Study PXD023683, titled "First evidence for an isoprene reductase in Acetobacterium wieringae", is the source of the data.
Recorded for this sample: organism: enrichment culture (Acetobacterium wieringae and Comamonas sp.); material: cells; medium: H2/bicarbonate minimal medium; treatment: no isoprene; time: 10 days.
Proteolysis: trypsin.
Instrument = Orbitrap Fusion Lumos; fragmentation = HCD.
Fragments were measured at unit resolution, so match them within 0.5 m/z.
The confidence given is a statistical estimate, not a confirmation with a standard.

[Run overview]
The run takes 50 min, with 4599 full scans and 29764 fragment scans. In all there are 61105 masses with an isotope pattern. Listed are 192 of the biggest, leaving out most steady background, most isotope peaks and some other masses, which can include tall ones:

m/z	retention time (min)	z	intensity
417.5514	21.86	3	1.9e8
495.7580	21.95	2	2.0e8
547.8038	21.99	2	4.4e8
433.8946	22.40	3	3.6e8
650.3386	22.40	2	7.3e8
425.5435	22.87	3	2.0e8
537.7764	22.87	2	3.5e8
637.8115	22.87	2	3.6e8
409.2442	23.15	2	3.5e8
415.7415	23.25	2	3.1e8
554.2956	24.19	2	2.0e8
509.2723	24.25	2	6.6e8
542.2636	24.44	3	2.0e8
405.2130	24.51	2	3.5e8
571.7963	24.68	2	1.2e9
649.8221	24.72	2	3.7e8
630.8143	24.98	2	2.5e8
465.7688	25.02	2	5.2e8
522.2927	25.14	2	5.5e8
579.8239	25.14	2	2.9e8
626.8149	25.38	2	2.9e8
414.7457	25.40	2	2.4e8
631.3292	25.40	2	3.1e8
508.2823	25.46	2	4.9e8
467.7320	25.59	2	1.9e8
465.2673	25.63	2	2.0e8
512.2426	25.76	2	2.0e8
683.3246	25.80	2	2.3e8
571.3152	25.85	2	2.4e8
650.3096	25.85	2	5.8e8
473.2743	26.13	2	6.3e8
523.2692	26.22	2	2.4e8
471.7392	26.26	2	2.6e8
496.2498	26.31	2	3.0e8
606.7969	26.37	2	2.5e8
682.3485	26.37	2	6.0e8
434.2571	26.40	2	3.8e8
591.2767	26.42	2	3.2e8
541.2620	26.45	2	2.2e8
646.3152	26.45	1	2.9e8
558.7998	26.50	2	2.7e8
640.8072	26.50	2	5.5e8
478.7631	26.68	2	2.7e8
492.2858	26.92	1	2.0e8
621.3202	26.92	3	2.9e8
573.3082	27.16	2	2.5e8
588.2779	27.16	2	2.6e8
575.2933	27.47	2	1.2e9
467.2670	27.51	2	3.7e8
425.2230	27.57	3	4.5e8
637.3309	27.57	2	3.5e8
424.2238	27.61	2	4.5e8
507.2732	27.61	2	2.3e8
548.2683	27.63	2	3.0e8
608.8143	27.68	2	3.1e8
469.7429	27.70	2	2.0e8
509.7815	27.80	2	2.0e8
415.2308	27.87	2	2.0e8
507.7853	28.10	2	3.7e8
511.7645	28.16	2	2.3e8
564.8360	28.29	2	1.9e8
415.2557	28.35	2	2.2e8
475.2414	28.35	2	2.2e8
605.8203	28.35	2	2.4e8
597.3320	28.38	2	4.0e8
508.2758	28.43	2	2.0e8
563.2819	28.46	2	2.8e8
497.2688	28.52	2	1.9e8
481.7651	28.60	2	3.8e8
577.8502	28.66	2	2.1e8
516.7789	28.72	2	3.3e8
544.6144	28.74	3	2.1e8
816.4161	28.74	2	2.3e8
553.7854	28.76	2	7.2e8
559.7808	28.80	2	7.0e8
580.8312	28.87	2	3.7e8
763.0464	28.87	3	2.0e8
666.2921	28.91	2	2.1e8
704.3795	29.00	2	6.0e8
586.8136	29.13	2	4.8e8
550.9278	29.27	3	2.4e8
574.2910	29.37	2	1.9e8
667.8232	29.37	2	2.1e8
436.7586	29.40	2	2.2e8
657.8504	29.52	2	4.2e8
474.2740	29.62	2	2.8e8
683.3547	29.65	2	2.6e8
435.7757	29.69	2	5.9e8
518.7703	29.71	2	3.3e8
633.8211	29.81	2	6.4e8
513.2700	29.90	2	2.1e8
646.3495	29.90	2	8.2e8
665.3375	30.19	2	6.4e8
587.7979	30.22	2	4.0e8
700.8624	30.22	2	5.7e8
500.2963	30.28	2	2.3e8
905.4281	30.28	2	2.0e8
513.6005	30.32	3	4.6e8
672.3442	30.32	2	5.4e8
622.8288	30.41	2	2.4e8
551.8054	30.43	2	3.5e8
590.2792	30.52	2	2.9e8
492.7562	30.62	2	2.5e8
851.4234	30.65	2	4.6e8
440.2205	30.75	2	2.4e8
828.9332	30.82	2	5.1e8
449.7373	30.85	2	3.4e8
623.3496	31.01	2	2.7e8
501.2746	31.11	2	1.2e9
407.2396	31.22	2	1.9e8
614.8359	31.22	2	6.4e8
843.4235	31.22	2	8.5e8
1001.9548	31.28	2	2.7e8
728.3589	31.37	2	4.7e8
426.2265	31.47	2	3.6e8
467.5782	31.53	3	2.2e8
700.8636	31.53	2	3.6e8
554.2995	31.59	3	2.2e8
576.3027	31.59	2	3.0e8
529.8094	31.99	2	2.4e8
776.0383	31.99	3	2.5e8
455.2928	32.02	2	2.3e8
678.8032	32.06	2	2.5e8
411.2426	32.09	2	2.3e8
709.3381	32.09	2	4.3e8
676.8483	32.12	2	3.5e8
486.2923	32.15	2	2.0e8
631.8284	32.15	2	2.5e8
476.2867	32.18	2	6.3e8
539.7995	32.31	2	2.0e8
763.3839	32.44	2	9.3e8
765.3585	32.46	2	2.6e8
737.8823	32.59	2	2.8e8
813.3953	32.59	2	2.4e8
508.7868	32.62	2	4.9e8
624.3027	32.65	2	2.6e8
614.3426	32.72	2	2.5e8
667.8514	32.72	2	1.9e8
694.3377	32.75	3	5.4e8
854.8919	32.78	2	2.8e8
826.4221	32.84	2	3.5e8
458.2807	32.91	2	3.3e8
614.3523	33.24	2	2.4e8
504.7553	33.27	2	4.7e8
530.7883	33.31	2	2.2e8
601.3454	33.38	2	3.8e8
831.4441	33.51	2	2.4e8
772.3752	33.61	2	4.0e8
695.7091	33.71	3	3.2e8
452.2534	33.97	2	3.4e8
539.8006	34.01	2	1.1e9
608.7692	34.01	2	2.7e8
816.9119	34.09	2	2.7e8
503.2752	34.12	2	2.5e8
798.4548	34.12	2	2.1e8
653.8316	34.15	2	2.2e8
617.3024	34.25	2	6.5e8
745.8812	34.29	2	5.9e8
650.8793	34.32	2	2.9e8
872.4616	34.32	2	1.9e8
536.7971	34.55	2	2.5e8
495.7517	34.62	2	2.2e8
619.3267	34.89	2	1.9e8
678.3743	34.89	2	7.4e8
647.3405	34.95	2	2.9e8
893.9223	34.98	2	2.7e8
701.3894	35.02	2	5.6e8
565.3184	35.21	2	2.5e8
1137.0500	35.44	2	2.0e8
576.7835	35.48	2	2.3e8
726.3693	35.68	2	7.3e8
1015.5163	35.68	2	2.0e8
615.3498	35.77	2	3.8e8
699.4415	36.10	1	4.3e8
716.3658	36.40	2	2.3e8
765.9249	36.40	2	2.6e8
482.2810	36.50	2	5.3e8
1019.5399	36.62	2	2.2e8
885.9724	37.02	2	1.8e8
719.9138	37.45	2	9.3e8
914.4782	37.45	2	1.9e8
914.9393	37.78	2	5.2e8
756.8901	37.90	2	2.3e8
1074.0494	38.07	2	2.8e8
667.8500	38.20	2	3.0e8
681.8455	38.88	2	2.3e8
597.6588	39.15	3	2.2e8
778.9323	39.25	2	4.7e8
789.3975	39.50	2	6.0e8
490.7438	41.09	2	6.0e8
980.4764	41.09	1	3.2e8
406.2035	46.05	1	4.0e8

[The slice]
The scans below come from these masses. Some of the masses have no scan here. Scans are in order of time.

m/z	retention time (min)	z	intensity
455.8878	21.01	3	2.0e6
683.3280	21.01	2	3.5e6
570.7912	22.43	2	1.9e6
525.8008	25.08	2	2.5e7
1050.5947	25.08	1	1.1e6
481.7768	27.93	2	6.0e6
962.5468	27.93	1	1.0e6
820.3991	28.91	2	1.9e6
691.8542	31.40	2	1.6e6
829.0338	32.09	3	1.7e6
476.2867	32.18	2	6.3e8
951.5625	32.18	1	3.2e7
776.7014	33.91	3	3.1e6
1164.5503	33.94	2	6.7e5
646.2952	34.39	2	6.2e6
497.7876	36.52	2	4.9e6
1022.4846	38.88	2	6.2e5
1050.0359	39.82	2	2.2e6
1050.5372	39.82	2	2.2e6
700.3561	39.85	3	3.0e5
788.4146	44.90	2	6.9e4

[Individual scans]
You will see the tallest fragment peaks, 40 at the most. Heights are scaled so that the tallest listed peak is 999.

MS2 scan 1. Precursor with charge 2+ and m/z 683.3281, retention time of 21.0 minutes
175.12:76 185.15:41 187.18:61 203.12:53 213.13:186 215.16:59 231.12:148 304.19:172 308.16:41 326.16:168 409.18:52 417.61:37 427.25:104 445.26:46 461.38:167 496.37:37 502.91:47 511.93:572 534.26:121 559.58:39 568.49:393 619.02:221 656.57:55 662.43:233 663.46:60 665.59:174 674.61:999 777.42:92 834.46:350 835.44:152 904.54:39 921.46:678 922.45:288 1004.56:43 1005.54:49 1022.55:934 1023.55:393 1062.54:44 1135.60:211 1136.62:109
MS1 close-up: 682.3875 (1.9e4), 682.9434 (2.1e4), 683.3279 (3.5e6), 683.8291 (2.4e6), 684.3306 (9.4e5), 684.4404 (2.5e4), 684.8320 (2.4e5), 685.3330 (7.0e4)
Peptide: ETITSGDKTEER
Confidence in the match: 0.99
Fragment matches: 175.12 y1 | 304.19 y2 | 534.26 y4 | 662.43 y5 | 777.42 y6 | 834.46 y7 | 417.61 y7++ | 921.46 y8 | 461.38 y8++ | 1022.55 y9 | 511.93 y9++ | 1135.60 y10 | 568.49 y10++ | 619.02 y11++ | 231.12 b2 | 445.26 b4 | 1062.54 b10 | 904.54 y8-NH3 | 1004.56 y9-H2O | 1005.54 y9-NH3 | 502.91 y9-H2O++ | 213.13 b2-H2O | 326.16 b3-H2O | 427.25 b4-H2O | 203.12 a2 | 674.61 prec-H2O++ | 663.46 y5 isotope | 835.44 y7 isotope | 922.45 y8 isotope | 1023.55 y9 isotope | 1136.62 y10 isotope

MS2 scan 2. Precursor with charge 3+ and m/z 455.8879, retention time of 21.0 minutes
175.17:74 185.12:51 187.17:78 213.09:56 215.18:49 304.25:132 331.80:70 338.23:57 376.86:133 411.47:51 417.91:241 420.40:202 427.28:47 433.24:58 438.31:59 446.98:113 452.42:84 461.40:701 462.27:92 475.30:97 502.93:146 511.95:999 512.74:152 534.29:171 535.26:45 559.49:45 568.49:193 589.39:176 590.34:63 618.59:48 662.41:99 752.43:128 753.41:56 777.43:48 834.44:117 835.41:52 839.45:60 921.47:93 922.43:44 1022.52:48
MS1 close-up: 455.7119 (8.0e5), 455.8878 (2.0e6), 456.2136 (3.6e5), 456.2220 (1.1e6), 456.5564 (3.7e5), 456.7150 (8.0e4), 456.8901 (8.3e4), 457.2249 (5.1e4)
Same neutral mass as scan 1, in a different charge state and at about the same time. Recurring here: that scan's y6, y7, y7++, y8, y8++, y9, y9++ and y10++.
Peptide: ETITSGDKTEER
Confidence in the match: 0.99
Fragment matches: 175.17 y1 | 304.25 y2 | 433.24 y3 | 534.29 y4 | 662.41 y5 | 331.80 y5++ | 777.43 y6 | 834.44 y7 | 417.91 y7++ | 921.47 y8 | 461.40 y8++ | 1022.52 y9 | 511.95 y9++ | 568.49 y10++ | 589.39 b6 | 452.42 y8-H2O++ | 502.93 y9-H2O++ | 559.49 y10-H2O++ | 213.09 b2-H2O | 427.28 b4-H2O | 535.26 y4 isotope | 590.34 b6 isotope | 835.41 y7 isotope | 922.43 y8 isotope

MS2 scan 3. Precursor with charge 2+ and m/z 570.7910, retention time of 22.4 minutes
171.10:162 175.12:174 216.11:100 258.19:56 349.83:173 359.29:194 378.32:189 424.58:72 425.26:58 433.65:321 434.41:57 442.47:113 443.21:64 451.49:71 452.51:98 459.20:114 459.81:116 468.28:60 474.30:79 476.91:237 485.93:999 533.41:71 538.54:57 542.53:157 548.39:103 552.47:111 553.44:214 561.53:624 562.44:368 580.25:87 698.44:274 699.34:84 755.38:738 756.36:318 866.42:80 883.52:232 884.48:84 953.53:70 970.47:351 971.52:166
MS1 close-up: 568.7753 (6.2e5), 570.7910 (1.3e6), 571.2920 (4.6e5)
Peptide: GLSQGHSDAIR
Confidence in the match: 0.99
Fragment matches: 175.12 y1 | 359.29 y3 | 474.30 y4 | 698.44 y6 | 349.83 y6++ | 755.38 y7 | 378.32 y7++ | 883.52 y8 | 442.47 y8++ | 970.47 y9 | 485.93 y9++ | 542.53 y10++ | 171.10 b2 | 258.19 b3 | 443.21 b5 | 580.25 b6 | 866.42 y8-NH3 | 953.53 y9-NH3 | 476.91 y9-H2O++ | 533.41 y10-H2O++ | 425.26 b5-H2O | 699.34 y6 isotope | 756.36 y7 isotope | 884.48 y8 isotope | 971.52 y9 isotope

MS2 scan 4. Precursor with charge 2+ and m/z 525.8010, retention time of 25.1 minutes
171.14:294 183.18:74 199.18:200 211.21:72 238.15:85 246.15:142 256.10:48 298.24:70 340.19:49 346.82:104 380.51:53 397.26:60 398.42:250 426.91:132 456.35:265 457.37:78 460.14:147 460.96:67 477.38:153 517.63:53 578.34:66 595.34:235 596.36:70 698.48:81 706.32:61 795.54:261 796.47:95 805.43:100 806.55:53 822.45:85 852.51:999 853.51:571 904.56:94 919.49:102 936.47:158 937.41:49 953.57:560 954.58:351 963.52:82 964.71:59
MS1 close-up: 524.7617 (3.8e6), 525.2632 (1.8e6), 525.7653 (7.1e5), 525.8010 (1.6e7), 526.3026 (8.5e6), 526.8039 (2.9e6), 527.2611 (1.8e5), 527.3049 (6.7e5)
Peptide: PTGPNQPIVK
Confidence in the match: 0.99
Fragment matches: 246.15 y2 | 456.35 y4 | 698.48 y6 | 795.54 y7 | 398.42 y7++ | 852.51 y8 | 426.91 y8++ | 953.57 y9 | 477.38 y9++ | 199.18 b2 | 256.10 b3 | 595.34 b6 | 805.43 b8 | 904.56 b9 | 936.47 y9-NH3 | 238.15 b3-H2O | 578.34 b6-NH3 | 171.14 a2 | 457.37 y4 isotope | 596.36 b6 isotope | 796.47 y7 isotope | 806.55 b8 isotope | 853.51 y8 isotope | 937.41 y9-NH3 isotope | 954.58 y9 isotope

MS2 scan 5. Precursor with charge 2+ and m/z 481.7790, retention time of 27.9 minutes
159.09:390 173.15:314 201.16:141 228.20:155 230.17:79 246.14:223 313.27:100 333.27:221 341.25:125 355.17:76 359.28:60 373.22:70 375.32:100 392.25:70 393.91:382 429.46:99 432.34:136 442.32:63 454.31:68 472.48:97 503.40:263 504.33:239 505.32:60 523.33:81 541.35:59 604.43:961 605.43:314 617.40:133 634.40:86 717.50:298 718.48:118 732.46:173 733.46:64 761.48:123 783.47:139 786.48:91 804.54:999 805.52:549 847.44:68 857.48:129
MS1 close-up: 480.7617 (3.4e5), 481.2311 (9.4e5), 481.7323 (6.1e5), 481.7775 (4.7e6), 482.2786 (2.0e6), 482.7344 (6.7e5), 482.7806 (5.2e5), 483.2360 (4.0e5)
Peptide: SASLTAVSVK
Confidence in the match: 0.99
Fragment matches: 333.27 y3 | 432.34 y4 | 503.40 y5 | 604.43 y6 | 717.50 y7 | 804.54 y8 | 159.09 b2 | 359.28 b4 | 786.48 y8-H2O | 393.91 y8-H2O++ | 857.48 y9-H2O | 429.46 y9-H2O++ | 341.25 b4-H2O | 442.32 b5-H2O | 228.20 b3-H2O or y2-H2O | 246.14 b3 or y2 | 605.43 y6 isotope | 718.48 y7 isotope | 805.52 y8 isotope

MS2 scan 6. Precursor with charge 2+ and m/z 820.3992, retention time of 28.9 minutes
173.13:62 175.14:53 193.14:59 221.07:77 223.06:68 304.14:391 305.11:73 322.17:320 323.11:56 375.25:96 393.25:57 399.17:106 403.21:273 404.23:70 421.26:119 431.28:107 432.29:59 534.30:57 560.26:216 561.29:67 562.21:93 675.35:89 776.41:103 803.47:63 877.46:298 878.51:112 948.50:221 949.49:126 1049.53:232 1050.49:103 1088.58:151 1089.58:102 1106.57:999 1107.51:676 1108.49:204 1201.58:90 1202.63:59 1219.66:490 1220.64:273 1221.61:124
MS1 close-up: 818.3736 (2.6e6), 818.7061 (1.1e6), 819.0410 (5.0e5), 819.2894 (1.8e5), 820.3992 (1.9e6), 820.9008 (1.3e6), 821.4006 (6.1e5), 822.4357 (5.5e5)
Peptide: GYTVIGTATTDEGAQR
Confidence in the match: 0.99
Fragment matches: 175.14 y1 | 431.28 y4 | 560.26 y5 | 675.35 y6 | 776.41 y7 | 877.46 y8 | 948.50 y9 | 1049.53 y10 | 1106.57 y11 | 1219.66 y12 | 221.07 b2 | 322.17 b3 | 421.26 b4 | 534.30 b5 | 1088.58 y11-H2O | 1201.58 y12-H2O | 304.14 b3-H2O | 403.21 b4-H2O | 193.14 a2 | 393.25 a4 | 561.29 y5 isotope | 878.51 y8 isotope | 949.49 y9 isotope | 1050.49 y10 isotope | 1107.51 y11 isotope | 1220.64 y12 isotope

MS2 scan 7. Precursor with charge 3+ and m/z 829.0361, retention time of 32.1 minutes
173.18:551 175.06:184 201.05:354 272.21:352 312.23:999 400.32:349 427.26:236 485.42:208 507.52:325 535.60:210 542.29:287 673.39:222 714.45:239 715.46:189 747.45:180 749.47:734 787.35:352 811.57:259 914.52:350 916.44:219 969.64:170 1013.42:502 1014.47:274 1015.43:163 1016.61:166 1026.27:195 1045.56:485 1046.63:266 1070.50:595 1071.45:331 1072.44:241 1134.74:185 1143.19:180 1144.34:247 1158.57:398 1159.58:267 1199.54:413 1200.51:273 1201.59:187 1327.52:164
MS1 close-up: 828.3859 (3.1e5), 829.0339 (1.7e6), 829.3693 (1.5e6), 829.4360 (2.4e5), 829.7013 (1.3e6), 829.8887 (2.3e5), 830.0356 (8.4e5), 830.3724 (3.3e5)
Peptide: SLAYIDHNMLQEGPENMDDHR
Confidence in the match: 0.99
Fragment matches: 175.06 y1 | 312.23 y2 | 427.26 y3 | 542.29 y4 | 673.39 y5 | 787.35 y6 | 916.44 y7 | 1013.42 y8 | 507.52 y8++ | 1070.50 y9 | 1327.52 y11 | 969.64 y16++ | 1026.27 y17++ | 1143.19 y19++ | 201.05 b2 | 272.21 b3 | 914.52 b8 | 1045.56 b9 | 1158.57 b10 | 173.18 a2 | 1199.54 y10 or y20++ | 1014.47 y8 isotope | 1046.63 b9 isotope | 1071.45 y9 isotope | 1159.58 b10 isotope

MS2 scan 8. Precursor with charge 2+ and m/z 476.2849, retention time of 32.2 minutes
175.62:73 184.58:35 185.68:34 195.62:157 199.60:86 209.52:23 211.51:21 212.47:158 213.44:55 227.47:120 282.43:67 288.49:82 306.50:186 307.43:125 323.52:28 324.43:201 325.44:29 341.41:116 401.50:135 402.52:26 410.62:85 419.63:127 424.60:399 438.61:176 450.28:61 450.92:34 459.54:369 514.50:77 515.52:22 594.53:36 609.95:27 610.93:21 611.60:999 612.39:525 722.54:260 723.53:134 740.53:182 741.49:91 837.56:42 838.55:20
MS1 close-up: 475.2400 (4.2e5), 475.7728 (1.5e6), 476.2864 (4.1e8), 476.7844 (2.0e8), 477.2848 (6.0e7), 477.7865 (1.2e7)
Peptide: NPEPILLR
Confidence in the match: 0.99
Fragment matches: 288.49 y2 | 401.50 y3 | 514.50 y4 | 611.60 y5 | 306.50 y5++ | 740.53 y6 | 837.56 y7 | 419.63 y7++ | 212.47 b2 | 341.41 b3 | 438.61 b4 | 594.53 y5-NH3 | 323.52 b3-H2O | 324.43 b3-NH3 | 402.52 y3 isotope | 515.52 y4 isotope | 741.49 y6 isotope | 838.55 y7 isotope

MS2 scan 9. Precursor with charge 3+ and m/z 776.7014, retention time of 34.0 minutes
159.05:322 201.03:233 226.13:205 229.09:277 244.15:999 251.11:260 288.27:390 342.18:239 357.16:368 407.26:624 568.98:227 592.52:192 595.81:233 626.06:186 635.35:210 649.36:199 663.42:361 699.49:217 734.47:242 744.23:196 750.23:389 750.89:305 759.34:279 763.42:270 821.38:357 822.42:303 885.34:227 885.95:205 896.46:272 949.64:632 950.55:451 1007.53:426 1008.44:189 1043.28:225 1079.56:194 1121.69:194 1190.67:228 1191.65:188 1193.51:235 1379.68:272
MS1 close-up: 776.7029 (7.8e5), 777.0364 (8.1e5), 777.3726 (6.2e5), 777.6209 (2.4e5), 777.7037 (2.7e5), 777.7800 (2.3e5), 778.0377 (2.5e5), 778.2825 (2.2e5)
Peptide: NNLLHAASGENEEWNELYPK
Confidence in the match: 0.99
Fragment matches: 244.15 y2 | 407.26 y3 | 649.36 y5 | 763.42 y6 | 949.64 y7 | 229.09 b2 | 342.18 b3 | 663.42 b6 | 734.47 b7 | 821.38 b8 | 1007.53 b10 | 1121.69 b11 | 626.06 b12++ | 1379.68 b13 | 1043.28 b18++ | 226.13 y2-H2O | 201.03 a2 | 635.35 a6 | 159.05 immonium W | 950.55 y7 isotope | 1008.44 b10 isotope

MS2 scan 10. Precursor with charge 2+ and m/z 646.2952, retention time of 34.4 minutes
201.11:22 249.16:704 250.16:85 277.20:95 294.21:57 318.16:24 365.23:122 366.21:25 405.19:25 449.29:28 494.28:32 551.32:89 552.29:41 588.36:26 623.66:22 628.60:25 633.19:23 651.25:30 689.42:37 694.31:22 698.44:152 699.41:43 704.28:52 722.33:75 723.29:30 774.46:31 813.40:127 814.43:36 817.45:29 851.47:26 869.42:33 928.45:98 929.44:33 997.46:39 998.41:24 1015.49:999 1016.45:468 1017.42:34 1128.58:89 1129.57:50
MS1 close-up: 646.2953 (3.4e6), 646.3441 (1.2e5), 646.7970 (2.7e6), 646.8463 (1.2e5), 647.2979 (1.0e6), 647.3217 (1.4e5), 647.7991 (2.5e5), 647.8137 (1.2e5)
Peptide: YISDDFGEAFK
Confidence in the match: 0.99
Fragment matches: 294.21 y2 | 365.23 y3 | 494.28 y4 | 551.32 y5 | 698.44 y6 | 813.40 y7 | 928.45 y8 | 1015.49 y9 | 1128.58 y10 | 277.20 b2 | 997.46 y9-H2O | 249.16 a2 | 366.21 y3 isotope | 552.29 y5 isotope | 699.41 y6 isotope | 814.43 y7 isotope | 929.44 y8 isotope | 1016.45 y9 isotope | 1129.57 y10 isotope

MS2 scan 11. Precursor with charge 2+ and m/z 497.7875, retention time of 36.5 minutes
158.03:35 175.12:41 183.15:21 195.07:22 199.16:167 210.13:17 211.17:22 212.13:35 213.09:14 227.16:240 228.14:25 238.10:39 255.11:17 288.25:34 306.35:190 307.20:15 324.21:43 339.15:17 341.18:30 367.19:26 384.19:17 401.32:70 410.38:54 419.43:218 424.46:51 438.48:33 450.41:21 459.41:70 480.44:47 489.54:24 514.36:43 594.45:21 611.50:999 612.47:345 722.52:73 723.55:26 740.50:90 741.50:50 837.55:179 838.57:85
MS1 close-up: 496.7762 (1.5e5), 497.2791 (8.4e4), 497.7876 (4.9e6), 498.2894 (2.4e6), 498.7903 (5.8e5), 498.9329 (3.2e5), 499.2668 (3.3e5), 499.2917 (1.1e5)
Relative to scan 8, the neutral mass is about 43.01 Da heavier. Shared peaks include scan 8's y2, y3, y4, y5, y5++, y6, y7 and y7++. Shifted by that mass: scan 8's b2 to 255.11.
Peptide: (carb)-NPEPILLR
Confidence in the match: 0.85
Fragment matches: 175.12 y1 | 288.25 y2 | 401.32 y3 | 514.36 y4 | 611.50 y5 | 306.35 y5++ | 740.50 y6 | 837.55 y7 | 419.43 y7++ | 255.11 b2 | 722.52 y6-H2O | 238.10 b2-NH3 | 367.19 b3-NH3 | 227.16 a2 | 612.47 y5 isotope | 741.50 y6 isotope | 838.57 y7 isotope

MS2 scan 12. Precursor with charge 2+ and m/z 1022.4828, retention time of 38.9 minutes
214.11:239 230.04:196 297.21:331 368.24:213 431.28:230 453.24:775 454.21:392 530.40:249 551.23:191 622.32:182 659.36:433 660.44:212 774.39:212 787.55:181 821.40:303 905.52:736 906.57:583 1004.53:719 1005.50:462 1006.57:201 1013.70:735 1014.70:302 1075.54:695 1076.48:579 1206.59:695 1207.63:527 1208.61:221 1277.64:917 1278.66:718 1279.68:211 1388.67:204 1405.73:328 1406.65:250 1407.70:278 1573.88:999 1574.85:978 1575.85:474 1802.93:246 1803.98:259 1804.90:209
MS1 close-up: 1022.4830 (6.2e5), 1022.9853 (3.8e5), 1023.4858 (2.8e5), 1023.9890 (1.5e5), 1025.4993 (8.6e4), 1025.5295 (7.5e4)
Peptide: QIGGDPAQAMAVMDEVAQGR
Confidence in the match: 0.99
Fragment matches: 431.28 y4 | 530.40 y5 | 659.36 y6 | 774.39 y7 | 905.52 y8 | 1004.53 y9 | 1075.54 y10 | 1206.59 y11 | 1277.64 y12 | 1405.73 y13 | 1573.88 y15 | 787.55 y15++ | 1802.93 y18 | 1388.67 y13-NH3 | 453.24 b5-H2O | 551.23 b6-NH3 | 622.32 b7-NH3 | 821.40 b9-NH3 | 214.11 a2 or y2-H2O | 1013.70 prec-H2O++ | 660.44 y6 isotope | 1005.50 y9 isotope | 1076.48 y10 isotope | 1207.63 y11 isotope | 1278.66 y12 isotope | 1406.65 y13 isotope | 1574.85 y15 isotope | 1803.98 y18 isotope

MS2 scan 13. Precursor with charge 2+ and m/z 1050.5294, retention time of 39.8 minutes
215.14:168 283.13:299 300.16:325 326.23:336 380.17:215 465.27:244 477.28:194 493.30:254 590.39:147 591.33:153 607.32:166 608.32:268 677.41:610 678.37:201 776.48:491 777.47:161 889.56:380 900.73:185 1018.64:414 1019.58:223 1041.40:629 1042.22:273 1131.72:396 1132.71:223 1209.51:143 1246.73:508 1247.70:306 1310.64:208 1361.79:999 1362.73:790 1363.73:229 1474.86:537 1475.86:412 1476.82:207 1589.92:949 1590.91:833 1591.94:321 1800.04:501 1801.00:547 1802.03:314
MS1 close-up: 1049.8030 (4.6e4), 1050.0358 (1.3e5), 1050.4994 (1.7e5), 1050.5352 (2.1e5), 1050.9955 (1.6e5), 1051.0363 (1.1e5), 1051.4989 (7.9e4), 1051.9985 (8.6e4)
Peptide: QGNPIDIDDLEIVSLNTSR isolated at M+1
Confidence in the match: 0.60
Other candidates: Q(deam)GNPIDIDDLEIVSLNTSR - 0.05
Fragment matches, assuming the first: 477.28 y4 | 590.39 y5 | 677.41 y6 | 776.48 y7 | 889.56 y8 | 1018.64 y9 | 1131.72 y10 | 1246.73 y11 | 1361.79 y12 | 1474.86 y13 | 1589.92 y14 | 1800.04 y16 | 900.73 y16++ | 300.16 b3 | 283.13 b3-NH3 | 380.17 b4-NH3 | 493.30 b5-NH3 | 607.32 b6-H2O | 608.32 b6-NH3 | 1041.40 prec-H2O++ | 678.37 y6 isotope | 777.47 y7 isotope | 1019.58 y9 isotope | 1132.71 y10 isotope | 1247.70 y11 isotope | 1362.73 y12 isotope | 1475.86 y13 isotope | 1590.91 y14 isotope | 1801.00 y16 isotope

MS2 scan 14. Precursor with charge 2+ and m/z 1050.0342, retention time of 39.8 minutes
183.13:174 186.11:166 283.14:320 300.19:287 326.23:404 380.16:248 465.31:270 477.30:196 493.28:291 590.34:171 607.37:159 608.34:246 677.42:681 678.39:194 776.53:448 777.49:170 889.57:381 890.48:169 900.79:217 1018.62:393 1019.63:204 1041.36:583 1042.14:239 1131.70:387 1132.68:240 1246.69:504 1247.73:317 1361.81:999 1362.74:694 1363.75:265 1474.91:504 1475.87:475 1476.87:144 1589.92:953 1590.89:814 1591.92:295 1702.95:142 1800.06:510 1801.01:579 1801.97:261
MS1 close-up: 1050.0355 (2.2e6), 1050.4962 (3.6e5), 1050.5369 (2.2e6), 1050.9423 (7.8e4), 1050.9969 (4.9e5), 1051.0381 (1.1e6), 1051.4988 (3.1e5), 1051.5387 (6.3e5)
Peptide: QGNPIDIDDLEIVSLNTSR
Confidence in the match: 0.99
Fragment matches: 477.30 y4 | 590.34 y5 | 677.42 y6 | 776.53 y7 | 889.57 y8 | 1018.62 y9 | 1131.70 y10 | 1246.69 y11 | 1361.81 y12 | 1474.91 y13 | 1589.92 y14 | 1702.95 y15 | 1800.06 y16 | 900.79 y16++ | 186.11 b2 | 300.19 b3 | 283.14 b3-NH3 | 380.16 b4-NH3 | 493.28 b5-NH3 | 607.37 b6-H2O | 608.34 b6-NH3 | 1041.36 prec-H2O++ | 678.39 y6 isotope | 777.49 y7 isotope | 890.48 y8 isotope | 1019.63 y9 isotope | 1132.68 y10 isotope | 1247.73 y11 isotope | 1362.74 y12 isotope | 1475.87 y13 isotope | 1590.89 y14 isotope | 1801.01 y16 isotope

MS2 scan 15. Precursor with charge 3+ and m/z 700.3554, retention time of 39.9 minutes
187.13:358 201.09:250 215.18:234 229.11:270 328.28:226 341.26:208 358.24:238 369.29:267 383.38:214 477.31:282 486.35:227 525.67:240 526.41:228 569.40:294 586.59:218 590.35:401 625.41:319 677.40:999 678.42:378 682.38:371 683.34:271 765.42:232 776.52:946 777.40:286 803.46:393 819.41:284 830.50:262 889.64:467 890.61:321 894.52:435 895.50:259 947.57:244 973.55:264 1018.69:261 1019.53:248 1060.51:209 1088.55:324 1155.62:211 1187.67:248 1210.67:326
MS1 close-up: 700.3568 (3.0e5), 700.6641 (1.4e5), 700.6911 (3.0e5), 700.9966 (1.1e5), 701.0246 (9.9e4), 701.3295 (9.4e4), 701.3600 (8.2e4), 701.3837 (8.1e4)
The same neutral mass as scan 14, at another charge and at about the same time. Shared peaks include that scan's y4, y5, y6, y7, y8 and y9.
Peptide: QGNPIDIDDLEIVSLNTSR
Confidence in the match: 0.90
Fragment matches: 477.31 y4 | 590.35 y5 | 677.40 y6 | 776.52 y7 | 889.64 y8 | 1018.69 y9 | 625.41 b6 | 1210.67 b11 | 369.29 a4 | 678.42 y6 isotope | 777.40 y7 isotope | 890.61 y8 isotope

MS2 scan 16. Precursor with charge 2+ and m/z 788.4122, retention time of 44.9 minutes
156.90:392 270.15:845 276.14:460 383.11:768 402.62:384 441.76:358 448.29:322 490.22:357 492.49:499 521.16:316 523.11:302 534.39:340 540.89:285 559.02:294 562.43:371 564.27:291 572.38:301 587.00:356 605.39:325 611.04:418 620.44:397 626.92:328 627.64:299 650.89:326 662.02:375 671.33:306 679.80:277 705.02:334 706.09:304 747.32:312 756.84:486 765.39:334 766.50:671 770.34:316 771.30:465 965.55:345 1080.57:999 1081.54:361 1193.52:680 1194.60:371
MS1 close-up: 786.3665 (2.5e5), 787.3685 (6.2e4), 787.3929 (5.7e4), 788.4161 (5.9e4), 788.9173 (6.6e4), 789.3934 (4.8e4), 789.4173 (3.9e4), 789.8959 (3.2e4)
Peptide: (carb)-ILILDEATSSVDTR
Confidence in the match: 0.45
Other candidates: (carb)-LLILDEATSSVDTR - 0.45
The sequence fits with Ile and with Leu.
Fragment matches, assuming the first: 276.14 y2 | 490.22 y4 | 765.39 y7 | 965.55 y9 | 1080.57 y10 | 540.89 y10++ | 1193.52 y11 | 156.90 b1 | 270.15 b2 | 559.02 y5-H2O | 383.11 b3 or y7++ | 1081.54 y10 isotope | 1194.60 y11 isotope

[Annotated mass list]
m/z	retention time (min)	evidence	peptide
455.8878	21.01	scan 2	ETITSGDKTEER
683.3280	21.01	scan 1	ETITSGDKTEER
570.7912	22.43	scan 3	GLSQGHSDAIR
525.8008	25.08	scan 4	PTGPNQPIVK
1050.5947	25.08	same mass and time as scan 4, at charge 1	PTGPNQPIVK
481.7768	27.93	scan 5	SASLTAVSVK
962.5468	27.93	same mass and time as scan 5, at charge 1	SASLTAVSVK
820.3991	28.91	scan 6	GYTVIGTATTDEGAQR
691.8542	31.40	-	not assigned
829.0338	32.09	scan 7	SLAYIDHNMLQEGPENMDDHR
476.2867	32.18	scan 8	NPEPILLR
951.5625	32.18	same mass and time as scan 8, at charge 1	NPEPILLR
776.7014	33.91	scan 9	NNLLHAASGENEEWNELYPK
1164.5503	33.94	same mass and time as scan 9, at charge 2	NNLLHAASGENEEWNELYPK
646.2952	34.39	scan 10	YISDDFGEAFK
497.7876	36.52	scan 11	(carb)-NPEPILLR
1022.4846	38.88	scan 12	QIGGDPAQAMAVMDEVAQGR
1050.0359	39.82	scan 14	QGNPIDIDDLEIVSLNTSR
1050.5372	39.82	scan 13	QGNPIDIDDLEIVSLNTSR isolated at M+1 (uncertain)
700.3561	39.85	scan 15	QGNPIDIDDLEIVSLNTSR
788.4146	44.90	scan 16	(carb)-ILILDEATSSVDTR (I or L uncertain)